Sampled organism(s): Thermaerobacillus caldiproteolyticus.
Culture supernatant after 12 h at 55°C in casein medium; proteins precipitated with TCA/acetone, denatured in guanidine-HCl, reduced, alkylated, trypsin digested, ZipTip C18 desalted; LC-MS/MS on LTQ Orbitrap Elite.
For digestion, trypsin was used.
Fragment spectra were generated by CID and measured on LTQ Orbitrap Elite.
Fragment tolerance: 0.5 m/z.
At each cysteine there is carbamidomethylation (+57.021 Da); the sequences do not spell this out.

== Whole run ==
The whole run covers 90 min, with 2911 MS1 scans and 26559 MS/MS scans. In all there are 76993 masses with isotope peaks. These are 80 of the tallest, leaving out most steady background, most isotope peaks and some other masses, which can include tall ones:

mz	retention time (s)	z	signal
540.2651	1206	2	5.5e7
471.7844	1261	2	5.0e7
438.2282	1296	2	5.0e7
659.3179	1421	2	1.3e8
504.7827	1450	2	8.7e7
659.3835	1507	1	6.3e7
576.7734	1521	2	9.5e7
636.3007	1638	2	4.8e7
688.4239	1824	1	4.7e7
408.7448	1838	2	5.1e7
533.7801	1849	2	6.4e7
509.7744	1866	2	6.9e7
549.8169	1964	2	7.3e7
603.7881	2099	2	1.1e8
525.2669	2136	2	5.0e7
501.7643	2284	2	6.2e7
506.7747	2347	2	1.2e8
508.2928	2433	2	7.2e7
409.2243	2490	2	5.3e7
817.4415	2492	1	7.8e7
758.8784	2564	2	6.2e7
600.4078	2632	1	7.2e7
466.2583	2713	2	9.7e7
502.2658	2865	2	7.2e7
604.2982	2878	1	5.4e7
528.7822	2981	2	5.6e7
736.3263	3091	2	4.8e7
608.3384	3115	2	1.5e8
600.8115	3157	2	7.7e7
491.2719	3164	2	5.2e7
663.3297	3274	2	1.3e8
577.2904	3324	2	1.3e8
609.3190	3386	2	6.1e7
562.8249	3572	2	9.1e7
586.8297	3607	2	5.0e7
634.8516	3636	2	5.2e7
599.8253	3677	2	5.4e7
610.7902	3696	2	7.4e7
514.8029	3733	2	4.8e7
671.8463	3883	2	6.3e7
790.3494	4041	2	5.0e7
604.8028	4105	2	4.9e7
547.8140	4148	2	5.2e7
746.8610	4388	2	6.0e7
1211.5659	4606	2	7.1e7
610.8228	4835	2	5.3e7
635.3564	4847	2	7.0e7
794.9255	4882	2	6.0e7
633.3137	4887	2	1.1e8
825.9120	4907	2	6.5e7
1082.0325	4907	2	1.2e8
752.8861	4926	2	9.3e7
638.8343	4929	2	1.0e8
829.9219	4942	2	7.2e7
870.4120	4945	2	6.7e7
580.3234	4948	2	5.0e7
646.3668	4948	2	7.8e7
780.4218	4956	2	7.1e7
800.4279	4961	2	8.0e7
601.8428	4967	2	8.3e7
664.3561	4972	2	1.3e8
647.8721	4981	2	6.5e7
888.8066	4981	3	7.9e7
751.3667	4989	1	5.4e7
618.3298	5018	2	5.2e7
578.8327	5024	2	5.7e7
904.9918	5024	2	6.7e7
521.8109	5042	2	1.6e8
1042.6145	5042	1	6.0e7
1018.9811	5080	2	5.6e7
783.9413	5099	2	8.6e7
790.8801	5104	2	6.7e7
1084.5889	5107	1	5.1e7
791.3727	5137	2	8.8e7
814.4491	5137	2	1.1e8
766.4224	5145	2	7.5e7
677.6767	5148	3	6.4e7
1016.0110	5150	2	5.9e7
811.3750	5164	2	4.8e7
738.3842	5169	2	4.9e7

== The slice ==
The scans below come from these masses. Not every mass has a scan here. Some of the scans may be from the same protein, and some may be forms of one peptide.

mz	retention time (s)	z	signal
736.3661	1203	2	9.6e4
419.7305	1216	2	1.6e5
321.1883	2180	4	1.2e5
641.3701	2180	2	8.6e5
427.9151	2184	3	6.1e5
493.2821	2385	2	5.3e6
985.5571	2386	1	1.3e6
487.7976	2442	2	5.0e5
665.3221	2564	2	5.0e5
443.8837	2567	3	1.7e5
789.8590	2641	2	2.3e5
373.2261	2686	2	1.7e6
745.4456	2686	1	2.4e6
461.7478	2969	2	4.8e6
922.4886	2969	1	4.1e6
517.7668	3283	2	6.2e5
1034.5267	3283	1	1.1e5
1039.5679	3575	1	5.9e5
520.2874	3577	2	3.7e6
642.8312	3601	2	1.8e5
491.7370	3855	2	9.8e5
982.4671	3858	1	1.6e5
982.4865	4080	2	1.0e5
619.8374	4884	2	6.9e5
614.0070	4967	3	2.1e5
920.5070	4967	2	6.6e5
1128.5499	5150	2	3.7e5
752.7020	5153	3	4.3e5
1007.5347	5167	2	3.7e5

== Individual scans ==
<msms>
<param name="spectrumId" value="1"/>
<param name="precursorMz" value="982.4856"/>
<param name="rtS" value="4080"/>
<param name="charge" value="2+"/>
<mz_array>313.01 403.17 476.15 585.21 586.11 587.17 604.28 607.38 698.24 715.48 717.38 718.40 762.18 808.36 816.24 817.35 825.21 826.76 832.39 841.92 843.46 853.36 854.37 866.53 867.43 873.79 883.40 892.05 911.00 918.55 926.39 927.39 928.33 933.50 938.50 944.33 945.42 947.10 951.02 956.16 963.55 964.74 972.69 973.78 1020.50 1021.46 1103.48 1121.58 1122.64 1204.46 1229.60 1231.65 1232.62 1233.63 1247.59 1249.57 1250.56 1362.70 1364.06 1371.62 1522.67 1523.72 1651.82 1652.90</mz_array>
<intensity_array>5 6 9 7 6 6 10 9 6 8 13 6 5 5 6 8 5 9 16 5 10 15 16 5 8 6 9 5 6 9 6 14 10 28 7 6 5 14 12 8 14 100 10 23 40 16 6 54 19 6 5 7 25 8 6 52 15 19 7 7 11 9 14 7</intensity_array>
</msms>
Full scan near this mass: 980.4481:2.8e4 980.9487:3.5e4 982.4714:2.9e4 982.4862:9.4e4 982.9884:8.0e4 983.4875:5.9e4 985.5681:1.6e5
Peptide: QAIECIQTSTDLQETVK (prob. 99%)
From: 3-hydroxybutyryl-CoA dehydrogenase (HNR31_003269, A0A7V9Z9P4, Thermaerobacillus caldiproteolyticus)
Ions assigned: y4 476.15; y5 604.28; y6 717.38; y7 832.39; y8 933.50; y9 1020.50; y10 1121.58; y11 1249.57; y12 1362.70; y13 1522.67; y14 1651.82; y15++ 883.40; y16++ 918.55; b6 715.48; b7 843.46; b8 944.33; b11 1247.59; y10-H2O 1103.48; y11-H2O 1231.65; y11-NH3 1232.62; y14-H2O++ 817.35; b5-NH3 585.21; b6-NH3 698.24; b8-H2O 926.39; b8-NH3 927.39; b11-H2O 1229.60; p-H2O++ 973.78; y6 iso1 718.40; b8-NH3 iso1 928.33; y9 iso1 1021.46; y10 iso1 1122.64; y11-NH3 iso1 1233.63; y11 iso1 1250.56; y13 iso1 1523.72; y14 iso1 1652.90

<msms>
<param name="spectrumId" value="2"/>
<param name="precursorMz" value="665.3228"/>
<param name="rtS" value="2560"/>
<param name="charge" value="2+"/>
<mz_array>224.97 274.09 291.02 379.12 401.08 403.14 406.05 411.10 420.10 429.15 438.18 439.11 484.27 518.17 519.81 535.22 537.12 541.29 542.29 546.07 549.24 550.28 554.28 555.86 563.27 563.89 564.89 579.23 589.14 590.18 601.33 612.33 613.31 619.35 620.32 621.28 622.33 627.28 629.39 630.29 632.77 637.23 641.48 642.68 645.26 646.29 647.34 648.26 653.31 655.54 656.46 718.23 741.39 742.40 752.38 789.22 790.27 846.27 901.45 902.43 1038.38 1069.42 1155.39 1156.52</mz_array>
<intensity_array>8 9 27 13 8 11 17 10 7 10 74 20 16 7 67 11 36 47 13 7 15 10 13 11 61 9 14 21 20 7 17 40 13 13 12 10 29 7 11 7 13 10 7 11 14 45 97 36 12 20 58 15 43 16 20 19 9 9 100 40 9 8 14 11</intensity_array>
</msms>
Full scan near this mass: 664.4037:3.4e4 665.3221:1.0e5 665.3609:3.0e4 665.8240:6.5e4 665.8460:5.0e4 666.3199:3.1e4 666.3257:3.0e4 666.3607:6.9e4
Peptide: GFSHCEAGPLVR (prob. 99%)
From: Lipoyl synthase (lipA, A0A7V9Z7T1, Thermaerobacillus caldiproteolyticus)
Ions assigned: y4 484.27; y5 541.29; y6 612.33; y7 741.39; y8 901.45; y9++ 519.81; y10++ 563.27; b4 429.15; b5 589.14; b6 718.23; b7 789.22; b8 846.27; b11 1155.39; b4-H2O 411.10; a4 401.08; y2 or b3-H2O 274.09; y9 or b10-H2O 1038.38; p-H2O++ 656.46; y5 iso1 542.29; b5 iso1 590.18; y6 iso1 613.31; y7 iso1 742.40; b7 iso1 790.27; y8 iso1 902.43; b11 iso1 1156.52

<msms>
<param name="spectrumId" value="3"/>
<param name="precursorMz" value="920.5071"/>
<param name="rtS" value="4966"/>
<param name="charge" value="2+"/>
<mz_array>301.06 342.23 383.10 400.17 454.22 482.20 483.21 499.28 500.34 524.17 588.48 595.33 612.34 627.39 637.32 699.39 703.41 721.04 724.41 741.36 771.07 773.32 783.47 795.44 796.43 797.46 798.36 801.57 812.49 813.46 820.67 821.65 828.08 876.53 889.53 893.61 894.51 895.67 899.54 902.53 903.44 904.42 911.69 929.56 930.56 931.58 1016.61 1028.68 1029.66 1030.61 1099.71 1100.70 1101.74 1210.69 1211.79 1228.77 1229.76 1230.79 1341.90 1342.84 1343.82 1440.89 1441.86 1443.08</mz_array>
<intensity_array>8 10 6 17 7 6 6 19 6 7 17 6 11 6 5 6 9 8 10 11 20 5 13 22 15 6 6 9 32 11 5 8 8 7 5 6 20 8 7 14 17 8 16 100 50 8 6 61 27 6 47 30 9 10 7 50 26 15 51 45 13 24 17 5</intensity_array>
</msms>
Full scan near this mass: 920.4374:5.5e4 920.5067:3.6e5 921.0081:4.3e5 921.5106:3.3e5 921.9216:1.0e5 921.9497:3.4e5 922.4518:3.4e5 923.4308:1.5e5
Peptide: NADVVIEAVPEDLSLKK (prob. 99%)
From: 3-hydroxybutyryl-CoA dehydrogenase (HNR31_003269, A0A7V9Z9P4, Thermaerobacillus caldiproteolyticus)
Ions assigned: y5 588.48; y6 703.41; y8 929.56; y9 1028.68; y10 1099.71; y11 1228.77; y12 1341.90; y13 1440.89; y13++ 721.04; y15++ 828.08; b3 301.06; b4 400.17; b5 499.28; b6 612.34; b7 741.36; b8 812.49; y11-H2O 1210.69; b4-NH3 383.10; b5-NH3 482.20; b6-NH3 595.33; b7-NH3 724.41; b8-NH3 795.44; b9-H2O 893.61; b9-NH3 894.51; b5 iso1 500.34; b8 iso1 813.46; b9-NH3 iso1 895.67; y8 iso1 930.56; y9 iso1 1029.66; y10 iso1 1100.70; y11 iso1 1229.76; y12 iso1 1342.84; y13 iso1 1441.86

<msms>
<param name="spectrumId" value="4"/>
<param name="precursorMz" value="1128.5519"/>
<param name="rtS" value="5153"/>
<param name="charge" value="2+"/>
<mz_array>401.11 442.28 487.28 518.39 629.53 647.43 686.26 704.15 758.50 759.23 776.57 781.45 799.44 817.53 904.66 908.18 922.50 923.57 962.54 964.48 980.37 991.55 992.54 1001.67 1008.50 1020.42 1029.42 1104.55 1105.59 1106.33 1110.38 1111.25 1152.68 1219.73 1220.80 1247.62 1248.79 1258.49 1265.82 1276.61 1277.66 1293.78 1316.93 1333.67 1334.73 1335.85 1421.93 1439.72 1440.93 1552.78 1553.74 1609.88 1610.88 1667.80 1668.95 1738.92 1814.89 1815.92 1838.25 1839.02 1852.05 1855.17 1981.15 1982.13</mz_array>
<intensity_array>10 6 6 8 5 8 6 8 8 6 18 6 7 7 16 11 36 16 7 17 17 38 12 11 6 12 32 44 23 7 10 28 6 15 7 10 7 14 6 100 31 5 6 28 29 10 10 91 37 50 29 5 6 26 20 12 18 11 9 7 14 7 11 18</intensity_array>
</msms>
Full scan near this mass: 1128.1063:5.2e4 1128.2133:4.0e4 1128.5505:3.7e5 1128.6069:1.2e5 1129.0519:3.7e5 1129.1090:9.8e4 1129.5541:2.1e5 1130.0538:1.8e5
Peptide: AQELFDLYGDLSKEELEEK (prob. 99%)
From: Lysine--tRNA ligase (lysS, A0A7V9ZA15, Thermaerobacillus caldiproteolyticus)
Ions assigned: y4 518.39; y5 647.43; y7 904.66; y8 991.55; y9 1104.55; y10 1219.73; y11 1276.61; y12 1439.72; y13 1552.78; y14 1667.80; y15 1814.89; y15++ 908.18; y16++ 964.48; y17++ 1029.42; b4 442.28; b7 817.53; b8 980.37; b10 1152.68; b14 1609.88; b15 1738.92; b16 1852.05; b17 1981.15; y6-H2O 758.50; y6-NH3 759.23; b6-H2O 686.26; b7-H2O 799.44; b8-H2O 962.54; b11-H2O 1247.62; b12-H2O 1334.73; y8 iso1 992.54; y9 iso1 1105.59; y10 iso1 1220.80; b11-H2O iso1 1248.79; y11 iso1 1277.66; b12-H2O iso1 1335.85; y13 iso1 1553.74; b14 iso1 1610.88; y14 iso1 1668.95; y15 iso1 1815.92

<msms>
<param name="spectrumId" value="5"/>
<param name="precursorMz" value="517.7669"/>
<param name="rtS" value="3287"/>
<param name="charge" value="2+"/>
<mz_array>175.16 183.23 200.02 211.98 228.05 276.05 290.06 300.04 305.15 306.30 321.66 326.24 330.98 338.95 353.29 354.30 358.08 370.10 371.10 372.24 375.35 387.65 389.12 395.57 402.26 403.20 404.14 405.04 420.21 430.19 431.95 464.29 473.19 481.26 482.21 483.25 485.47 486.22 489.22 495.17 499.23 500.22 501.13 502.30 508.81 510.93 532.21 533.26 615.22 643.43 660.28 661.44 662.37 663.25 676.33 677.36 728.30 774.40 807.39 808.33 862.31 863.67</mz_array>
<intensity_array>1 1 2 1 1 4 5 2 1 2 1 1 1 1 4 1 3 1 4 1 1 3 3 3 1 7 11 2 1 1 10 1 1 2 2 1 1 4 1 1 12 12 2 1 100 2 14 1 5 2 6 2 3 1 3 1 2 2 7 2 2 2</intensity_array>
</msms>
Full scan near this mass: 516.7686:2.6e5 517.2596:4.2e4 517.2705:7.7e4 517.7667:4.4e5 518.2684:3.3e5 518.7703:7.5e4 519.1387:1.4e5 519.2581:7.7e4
Peptide: QVFQELDR (prob. 95%)
From: 3-hydroxybutyryl-CoA dehydrogenase (HNR31_003269, A0A7V9Z9P4, Thermaerobacillus caldiproteolyticus)
Ions assigned: y2 290.06; y3 403.20; y4 532.21; y5 660.28; y6 807.39; y6++ 404.14; b3-NH3 358.08; b4-NH3 486.22; b5-NH3 615.22; p-H2O++ 508.81; y4 iso1 533.26; y5 iso1 661.44; y6 iso1 808.33

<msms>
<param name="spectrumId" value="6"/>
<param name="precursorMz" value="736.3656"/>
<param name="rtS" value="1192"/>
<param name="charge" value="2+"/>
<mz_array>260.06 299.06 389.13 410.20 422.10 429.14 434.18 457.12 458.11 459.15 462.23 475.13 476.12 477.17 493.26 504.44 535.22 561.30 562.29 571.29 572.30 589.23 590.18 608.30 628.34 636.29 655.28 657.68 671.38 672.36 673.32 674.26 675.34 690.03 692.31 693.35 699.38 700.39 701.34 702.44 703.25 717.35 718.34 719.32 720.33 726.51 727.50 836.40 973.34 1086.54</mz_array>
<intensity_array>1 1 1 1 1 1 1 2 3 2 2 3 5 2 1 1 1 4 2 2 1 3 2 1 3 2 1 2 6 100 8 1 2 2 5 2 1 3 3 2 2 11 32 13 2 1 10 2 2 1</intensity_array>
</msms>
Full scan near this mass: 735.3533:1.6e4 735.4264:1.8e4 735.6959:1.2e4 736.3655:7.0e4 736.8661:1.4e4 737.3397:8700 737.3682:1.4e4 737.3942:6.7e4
Peptide: EKQLHTVCEEAK (prob. 80%)
From: Lipoyl synthase (lipA, A0A7V9Z7T1, Thermaerobacillus caldiproteolyticus), if the peptide is right
Ions assigned: y4 476.12; y4-H2O 458.11; y6-H2O 717.35; y6-NH3 718.34; p-H2O++ 727.50; y4 iso1 477.17

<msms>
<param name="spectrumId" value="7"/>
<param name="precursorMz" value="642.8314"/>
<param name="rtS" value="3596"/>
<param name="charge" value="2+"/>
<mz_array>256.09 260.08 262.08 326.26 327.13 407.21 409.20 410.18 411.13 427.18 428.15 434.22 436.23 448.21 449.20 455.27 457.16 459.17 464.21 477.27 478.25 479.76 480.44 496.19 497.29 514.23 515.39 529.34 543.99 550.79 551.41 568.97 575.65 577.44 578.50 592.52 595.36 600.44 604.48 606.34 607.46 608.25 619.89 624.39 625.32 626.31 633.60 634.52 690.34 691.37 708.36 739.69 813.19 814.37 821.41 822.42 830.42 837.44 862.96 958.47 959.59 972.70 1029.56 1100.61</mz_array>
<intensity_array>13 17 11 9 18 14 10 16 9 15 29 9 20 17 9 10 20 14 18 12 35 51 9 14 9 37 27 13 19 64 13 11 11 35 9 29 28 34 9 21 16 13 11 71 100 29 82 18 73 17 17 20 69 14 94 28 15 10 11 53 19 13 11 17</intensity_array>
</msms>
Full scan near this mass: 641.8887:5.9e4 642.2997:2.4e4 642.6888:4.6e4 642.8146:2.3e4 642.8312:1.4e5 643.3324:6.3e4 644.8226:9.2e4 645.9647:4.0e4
Peptide: AIAAHMIECIR (prob. 99%)
From: 3-hydroxybutyryl-CoA dehydrogenase (HNR31_003269, A0A7V9Z9P4, Thermaerobacillus caldiproteolyticus)
Ions assigned: y3 448.21; y5 690.34; y6 821.41; y7 958.47; y7++ 479.76; y8 1029.56; y9 1100.61; y9++ 550.79; b3 256.09; b4 327.13; b5 464.21; b6 595.36; b7 708.36; b8 837.44; p-H2O++ 633.60; y5 iso1 691.37; y6 iso1 822.42; y7 iso1 959.59

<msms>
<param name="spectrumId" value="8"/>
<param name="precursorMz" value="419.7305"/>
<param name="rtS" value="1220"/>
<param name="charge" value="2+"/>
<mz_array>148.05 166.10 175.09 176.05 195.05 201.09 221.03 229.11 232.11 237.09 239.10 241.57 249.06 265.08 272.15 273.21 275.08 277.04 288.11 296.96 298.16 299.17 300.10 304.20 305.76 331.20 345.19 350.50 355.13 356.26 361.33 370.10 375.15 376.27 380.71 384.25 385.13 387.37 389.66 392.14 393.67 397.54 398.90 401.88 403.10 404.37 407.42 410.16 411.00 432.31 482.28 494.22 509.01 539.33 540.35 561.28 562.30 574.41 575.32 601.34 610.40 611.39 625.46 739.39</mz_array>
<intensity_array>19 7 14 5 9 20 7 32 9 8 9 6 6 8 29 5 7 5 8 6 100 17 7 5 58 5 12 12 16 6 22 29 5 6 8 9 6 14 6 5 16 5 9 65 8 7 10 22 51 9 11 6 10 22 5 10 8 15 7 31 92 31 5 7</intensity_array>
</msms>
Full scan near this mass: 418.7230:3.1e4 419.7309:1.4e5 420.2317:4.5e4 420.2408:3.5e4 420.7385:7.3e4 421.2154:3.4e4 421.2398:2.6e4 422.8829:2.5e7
Peptide: VEAGHLGR (prob. 99%)
From: 3-hydroxybutyryl-CoA dehydrogenase (HNR31_003269, A0A7V9Z9P4, Thermaerobacillus caldiproteolyticus)
Ions assigned: y1 175.09; y2 232.11; y3 345.19; y4 482.28; y5 539.33; y6 610.40; y6++ 305.76; y7 739.39; b2 229.11; b3 300.10; b5 494.22; a2 201.09; a3 272.15; p-H2O++ 411.00; y5 iso1 540.35; y6 iso1 611.39

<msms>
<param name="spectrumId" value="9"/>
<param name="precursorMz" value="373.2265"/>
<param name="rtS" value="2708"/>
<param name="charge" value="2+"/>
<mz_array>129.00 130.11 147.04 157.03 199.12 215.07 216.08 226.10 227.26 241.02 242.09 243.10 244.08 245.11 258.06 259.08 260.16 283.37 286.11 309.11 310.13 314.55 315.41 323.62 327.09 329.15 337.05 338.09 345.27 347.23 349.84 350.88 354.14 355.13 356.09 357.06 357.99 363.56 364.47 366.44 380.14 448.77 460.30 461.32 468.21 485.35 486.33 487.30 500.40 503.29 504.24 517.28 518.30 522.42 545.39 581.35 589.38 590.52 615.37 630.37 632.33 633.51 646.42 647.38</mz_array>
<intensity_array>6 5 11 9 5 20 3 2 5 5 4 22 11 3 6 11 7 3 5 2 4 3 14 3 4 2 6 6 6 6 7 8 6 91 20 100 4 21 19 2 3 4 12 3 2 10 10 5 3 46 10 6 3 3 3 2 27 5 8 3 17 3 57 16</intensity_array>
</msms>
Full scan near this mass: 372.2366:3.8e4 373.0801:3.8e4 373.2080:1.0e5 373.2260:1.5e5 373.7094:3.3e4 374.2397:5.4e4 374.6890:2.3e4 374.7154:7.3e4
Peptide: VGELSIK (prob. 99%)
From: Lysine--tRNA ligase (lysS, A0A7V9ZA15, Thermaerobacillus caldiproteolyticus)
Ions assigned: y1 147.04; y3 347.23; y4 460.30; y5 589.38; y6 646.42; b2 157.03; b3 286.11; y2-NH3 243.10; b5-H2O 468.21; b6-H2O 581.35; a3 258.06; y4 iso1 461.32; y5 iso1 590.52; y6 iso1 647.38

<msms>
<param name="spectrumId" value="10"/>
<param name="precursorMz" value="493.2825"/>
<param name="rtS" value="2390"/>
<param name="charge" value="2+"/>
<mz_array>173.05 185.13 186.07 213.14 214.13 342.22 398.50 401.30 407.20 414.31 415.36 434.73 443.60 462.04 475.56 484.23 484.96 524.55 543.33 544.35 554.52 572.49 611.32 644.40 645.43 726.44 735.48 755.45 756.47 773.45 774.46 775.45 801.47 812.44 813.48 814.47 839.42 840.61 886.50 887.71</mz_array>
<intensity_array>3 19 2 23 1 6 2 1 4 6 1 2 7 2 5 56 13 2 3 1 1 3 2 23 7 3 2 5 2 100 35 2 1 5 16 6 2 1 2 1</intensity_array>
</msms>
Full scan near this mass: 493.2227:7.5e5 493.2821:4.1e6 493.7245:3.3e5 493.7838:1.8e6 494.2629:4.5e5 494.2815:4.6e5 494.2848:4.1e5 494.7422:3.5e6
Peptide: VIETEPGIK (prob. 99%)
From: Elongation factor P (efp, A0A7W0BYH2, Thermaerobacillus caldiproteolyticus)
Ions assigned: y4 414.31; y5 543.33; y6 644.40; y7 773.45; y8 886.50; b2 213.14; b3 342.22; b5 572.49; b7 726.44; b8 839.42; y7-H2O 755.45; a2 185.13; p-H2O++ 484.23; y4 iso1 415.36; y6 iso1 645.43; y7 iso1 774.46; b8 iso1 840.61

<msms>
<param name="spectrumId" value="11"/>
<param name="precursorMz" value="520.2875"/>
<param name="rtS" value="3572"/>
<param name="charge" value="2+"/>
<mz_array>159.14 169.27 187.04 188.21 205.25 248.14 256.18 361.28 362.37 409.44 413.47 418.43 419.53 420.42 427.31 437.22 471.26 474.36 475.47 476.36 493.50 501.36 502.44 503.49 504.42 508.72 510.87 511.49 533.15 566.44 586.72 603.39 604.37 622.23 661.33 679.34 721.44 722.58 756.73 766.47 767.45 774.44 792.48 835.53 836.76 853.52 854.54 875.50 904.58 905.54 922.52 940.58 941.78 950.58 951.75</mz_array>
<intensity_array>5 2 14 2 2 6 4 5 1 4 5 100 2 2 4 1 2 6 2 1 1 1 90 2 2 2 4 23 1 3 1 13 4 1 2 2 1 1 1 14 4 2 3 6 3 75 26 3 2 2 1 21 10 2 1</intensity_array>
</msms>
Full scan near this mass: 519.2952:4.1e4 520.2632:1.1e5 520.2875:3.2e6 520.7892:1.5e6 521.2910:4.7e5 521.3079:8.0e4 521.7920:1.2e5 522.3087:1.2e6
Peptide: VSSYELLTK (prob. 99%)
From: Lysine--tRNA ligase (lysS, A0A7V9ZA15, Thermaerobacillus caldiproteolyticus)
Ions assigned: y2 248.14; y3 361.28; y4 474.36; y5 603.39; y6 766.47; y7 853.52; y7++ 427.31; y8 940.58; b2 187.04; b4 437.22; b6 679.34; b7 792.48; y7-H2O 835.53; y7-H2O++ 418.43; b2-H2O 169.27; b3-H2O 256.18; b7-H2O 774.44; b8-H2O 875.50; a2 159.14; p-H2O++ 511.49; y3 iso1 362.37; y4 iso1 475.47; y5 iso1 604.37; y6 iso1 767.45; y7 iso1 854.54

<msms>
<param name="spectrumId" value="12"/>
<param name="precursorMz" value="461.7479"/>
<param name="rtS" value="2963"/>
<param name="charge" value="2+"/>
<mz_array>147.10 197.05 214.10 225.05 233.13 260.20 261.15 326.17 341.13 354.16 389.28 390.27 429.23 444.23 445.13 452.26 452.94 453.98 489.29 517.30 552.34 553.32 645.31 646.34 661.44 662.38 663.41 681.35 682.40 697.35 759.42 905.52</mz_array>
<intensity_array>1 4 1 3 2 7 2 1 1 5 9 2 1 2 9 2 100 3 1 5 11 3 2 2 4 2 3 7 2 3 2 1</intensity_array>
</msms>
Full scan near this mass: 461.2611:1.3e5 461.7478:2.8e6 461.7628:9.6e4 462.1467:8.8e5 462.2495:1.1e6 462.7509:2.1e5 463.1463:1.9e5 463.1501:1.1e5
Peptide: QIEYELK (prob. 99%)
From: Elongation factor P (efp, A0A7W0BYH2, Thermaerobacillus caldiproteolyticus)
Ions assigned: y1 147.10; y2 260.20; y3 389.28; y4 552.34; y5 681.35; b2-NH3 225.05; b3-NH3 354.16; b4-NH3 517.30; b5-H2O 645.31; b5-NH3 646.34; p-H2O++ 452.94; y3 iso1 390.27; y4 iso1 553.32; y5 iso1 682.40

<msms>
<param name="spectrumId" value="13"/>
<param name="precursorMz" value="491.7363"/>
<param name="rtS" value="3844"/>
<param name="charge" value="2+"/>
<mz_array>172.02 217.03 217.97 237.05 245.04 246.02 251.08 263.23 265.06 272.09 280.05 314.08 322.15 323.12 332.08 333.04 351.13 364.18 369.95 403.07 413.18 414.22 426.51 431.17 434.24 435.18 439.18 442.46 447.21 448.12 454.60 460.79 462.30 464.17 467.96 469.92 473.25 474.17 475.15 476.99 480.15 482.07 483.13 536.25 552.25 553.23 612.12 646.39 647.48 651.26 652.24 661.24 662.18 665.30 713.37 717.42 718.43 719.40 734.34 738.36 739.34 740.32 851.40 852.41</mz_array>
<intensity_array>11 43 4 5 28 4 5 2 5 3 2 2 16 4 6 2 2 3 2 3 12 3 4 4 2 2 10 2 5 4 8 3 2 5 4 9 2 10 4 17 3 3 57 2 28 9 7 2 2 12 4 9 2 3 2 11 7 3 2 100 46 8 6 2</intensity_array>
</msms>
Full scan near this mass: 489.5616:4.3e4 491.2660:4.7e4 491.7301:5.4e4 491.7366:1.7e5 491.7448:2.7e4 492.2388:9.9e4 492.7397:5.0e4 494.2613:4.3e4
Peptide: MISVN[+0.9840]DFR (prob. 95%)
From: Elongation factor P (efp, A0A7W0BYH2, Thermaerobacillus caldiproteolyticus)
Ions assigned: y2 322.15; y4 552.25; y5 651.26; y6 738.36; y7 851.40; b2 245.04; b3 332.08; b4 431.17; b6 661.24; b3-H2O 314.08; b4-H2O 413.18; a2 217.03; p-H2O++ 483.13; b4-H2O iso1 414.22; y4 iso1 553.23; y5 iso1 652.24; b6 iso1 662.18; y6 iso1 739.34; y7 iso1 852.41

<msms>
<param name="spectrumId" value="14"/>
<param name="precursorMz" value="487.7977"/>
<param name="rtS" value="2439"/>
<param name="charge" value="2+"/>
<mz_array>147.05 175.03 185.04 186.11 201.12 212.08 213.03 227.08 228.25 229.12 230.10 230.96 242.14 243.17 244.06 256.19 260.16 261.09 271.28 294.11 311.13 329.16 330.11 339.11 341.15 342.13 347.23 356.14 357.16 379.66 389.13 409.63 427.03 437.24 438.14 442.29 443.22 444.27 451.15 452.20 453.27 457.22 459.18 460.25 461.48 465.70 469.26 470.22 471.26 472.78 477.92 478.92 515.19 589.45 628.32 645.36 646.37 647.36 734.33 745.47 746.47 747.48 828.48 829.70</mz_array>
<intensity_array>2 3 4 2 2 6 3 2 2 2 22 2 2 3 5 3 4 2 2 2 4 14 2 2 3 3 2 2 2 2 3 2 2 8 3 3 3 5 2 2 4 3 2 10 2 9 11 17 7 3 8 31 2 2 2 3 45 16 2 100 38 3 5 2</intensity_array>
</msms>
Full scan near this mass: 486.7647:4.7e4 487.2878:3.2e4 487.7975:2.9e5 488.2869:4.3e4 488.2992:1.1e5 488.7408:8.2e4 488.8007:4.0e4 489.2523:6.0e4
Compared with scan 9, this peptide measures about 229.14 Da heavier. The peaks in common include that scan's y1, y3, y4 and y6.
Peptide: TKVGELSIK (prob. 99%)
From: Lysine--tRNA ligase (lysS, A0A7V9ZA15, Thermaerobacillus caldiproteolyticus)
Ions assigned: y1 147.05; y2 260.16; y3 347.23; y4 460.25; y6 646.37; y7 745.47; y8++ 437.24; b2 230.10; b3 329.16; b8 828.48; y2-H2O 242.14; y2-NH3 243.17; y4-H2O 442.29; y4-NH3 443.22; b2-H2O 212.08; b3-H2O 311.13; p-H2O++ 478.92; y6 iso1 647.36; y7 iso1 746.47

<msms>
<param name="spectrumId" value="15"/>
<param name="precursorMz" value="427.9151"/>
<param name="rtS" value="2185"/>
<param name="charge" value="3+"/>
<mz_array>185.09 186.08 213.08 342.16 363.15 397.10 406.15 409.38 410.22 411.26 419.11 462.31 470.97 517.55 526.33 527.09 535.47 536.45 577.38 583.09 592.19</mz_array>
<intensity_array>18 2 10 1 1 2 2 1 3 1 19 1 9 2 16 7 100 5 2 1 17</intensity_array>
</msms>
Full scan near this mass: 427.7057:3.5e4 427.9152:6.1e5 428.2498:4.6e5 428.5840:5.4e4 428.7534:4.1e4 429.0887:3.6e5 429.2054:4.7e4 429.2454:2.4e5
Peptide: VIEFQHVKPGK (prob. 90%)
From: Elongation factor P (efp, A0A7W0BYH2, Thermaerobacillus caldiproteolyticus)
Ions assigned: y8++ 470.97; y9++ 535.47; y10++ 592.19; b2 213.08; y9-H2O++ 526.33; a2 185.09

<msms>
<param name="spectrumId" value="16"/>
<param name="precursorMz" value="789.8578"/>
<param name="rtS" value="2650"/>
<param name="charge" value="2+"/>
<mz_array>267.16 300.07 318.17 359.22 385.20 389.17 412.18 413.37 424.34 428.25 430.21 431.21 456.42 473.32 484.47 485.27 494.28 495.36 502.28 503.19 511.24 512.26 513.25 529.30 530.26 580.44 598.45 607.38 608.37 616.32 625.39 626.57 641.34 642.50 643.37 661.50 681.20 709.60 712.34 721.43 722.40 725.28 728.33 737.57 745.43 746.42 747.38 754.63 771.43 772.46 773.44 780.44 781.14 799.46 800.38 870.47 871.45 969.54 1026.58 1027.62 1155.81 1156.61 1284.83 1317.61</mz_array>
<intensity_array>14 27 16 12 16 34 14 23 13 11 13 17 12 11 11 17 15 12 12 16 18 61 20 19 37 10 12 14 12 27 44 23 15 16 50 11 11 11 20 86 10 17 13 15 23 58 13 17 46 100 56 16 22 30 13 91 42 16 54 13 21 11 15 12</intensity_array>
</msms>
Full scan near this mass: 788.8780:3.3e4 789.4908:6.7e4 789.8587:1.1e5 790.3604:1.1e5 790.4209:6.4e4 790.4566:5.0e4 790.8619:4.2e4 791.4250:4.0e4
Peptide: MYEEGVASAEHIDK (prob. 99%)
From: 3-hydroxybutyryl-CoA dehydrogenase (HNR31_003269, A0A7V9Z9P4, Thermaerobacillus caldiproteolyticus)
Ions assigned: y4 512.26; y5 641.34; y6 712.34; y7 799.46; y8 870.47; y9 969.54; y9++ 485.27; y10 1026.58; b3 424.34; b7 780.44; b12 1317.61; y4-H2O 494.28; a2 267.16; p-H2O++ 781.14; y4 iso1 513.25; y7 iso1 800.38; y8 iso1 871.45; y10 iso1 1027.62

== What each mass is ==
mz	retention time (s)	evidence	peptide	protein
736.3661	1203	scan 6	EKQLHTVCEEAK (uncertain)	lipA, if the peptide is right
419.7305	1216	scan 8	VEAGHLGR	3-hydroxybutyryl-CoA dehydrogenase (A0A7V9Z9P4)
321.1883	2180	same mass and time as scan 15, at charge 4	VIEFQHVKPGK	efp
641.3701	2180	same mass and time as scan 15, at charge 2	VIEFQHVKPGK	efp
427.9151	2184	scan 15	VIEFQHVKPGK	efp
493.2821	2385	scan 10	VIETEPGIK	efp
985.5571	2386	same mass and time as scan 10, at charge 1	VIETEPGIK	efp
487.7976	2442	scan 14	TKVGELSIK	lysS
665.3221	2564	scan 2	GFSHCEAGPLVR	lipA
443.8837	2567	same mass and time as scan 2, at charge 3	GFSHCEAGPLVR	lipA
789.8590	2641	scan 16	MYEEGVASAEHIDK	3-hydroxybutyryl-CoA dehydrogenase (A0A7V9Z9P4)
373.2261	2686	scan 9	VGELSIK	lysS
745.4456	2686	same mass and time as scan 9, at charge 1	VGELSIK	lysS
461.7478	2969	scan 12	QIEYELK	efp
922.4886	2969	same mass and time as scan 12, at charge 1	QIEYELK	efp
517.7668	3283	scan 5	QVFQELDR	3-hydroxybutyryl-CoA dehydrogenase (A0A7V9Z9P4)
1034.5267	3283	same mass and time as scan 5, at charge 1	QVFQELDR	3-hydroxybutyryl-CoA dehydrogenase (A0A7V9Z9P4)
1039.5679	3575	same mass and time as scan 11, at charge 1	VSSYELLTK	lysS
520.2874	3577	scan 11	VSSYELLTK	lysS
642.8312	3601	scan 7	AIAAHMIECIR	3-hydroxybutyryl-CoA dehydrogenase (A0A7V9Z9P4)
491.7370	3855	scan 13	MISVN[+0.9840]DFR	efp
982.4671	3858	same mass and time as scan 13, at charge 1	MISVN[+0.9840]DFR	efp
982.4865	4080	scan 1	QAIECIQTSTDLQETVK	3-hydroxybutyryl-CoA dehydrogenase (A0A7V9Z9P4)
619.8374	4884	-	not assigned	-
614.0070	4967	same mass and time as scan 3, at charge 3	NADVVIEAVPEDLSLKK	3-hydroxybutyryl-CoA dehydrogenase (A0A7V9Z9P4)
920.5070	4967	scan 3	NADVVIEAVPEDLSLKK	3-hydroxybutyryl-CoA dehydrogenase (A0A7V9Z9P4)
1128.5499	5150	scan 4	AQELFDLYGDLSKEELEEK	lysS
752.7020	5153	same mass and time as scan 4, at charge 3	AQELFDLYGDLSKEELEEK	lysS
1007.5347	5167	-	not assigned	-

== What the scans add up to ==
- Scans 1, 3, 5, 7, 8 and 16: 6 peptides of 3-hydroxybutyryl-CoA dehydrogenase (HNR31_003269, A0A7V9Z9P4, Thermaerobacillus caldiproteolyticus). These scans cover residues 65-106, 192-216 and 265-272 of its 283 residues.
- Scans 4, 9, 11 and 14: 4 peptides of Lysine--tRNA ligase (lysS, A0A7V9ZA15, Thermaerobacillus caldiproteolyticus). These scans cover residues 38-56 and 122-139 of its 494 residues.
- Scans 10, 12, 13 and 15: 4 peptides of Elongation factor P (efp, A0A7W0BYH2, Thermaerobacillus caldiproteolyticus). These scans cover residues 1-8, 22-32, 97-103 and 133-141 of its 185 residues.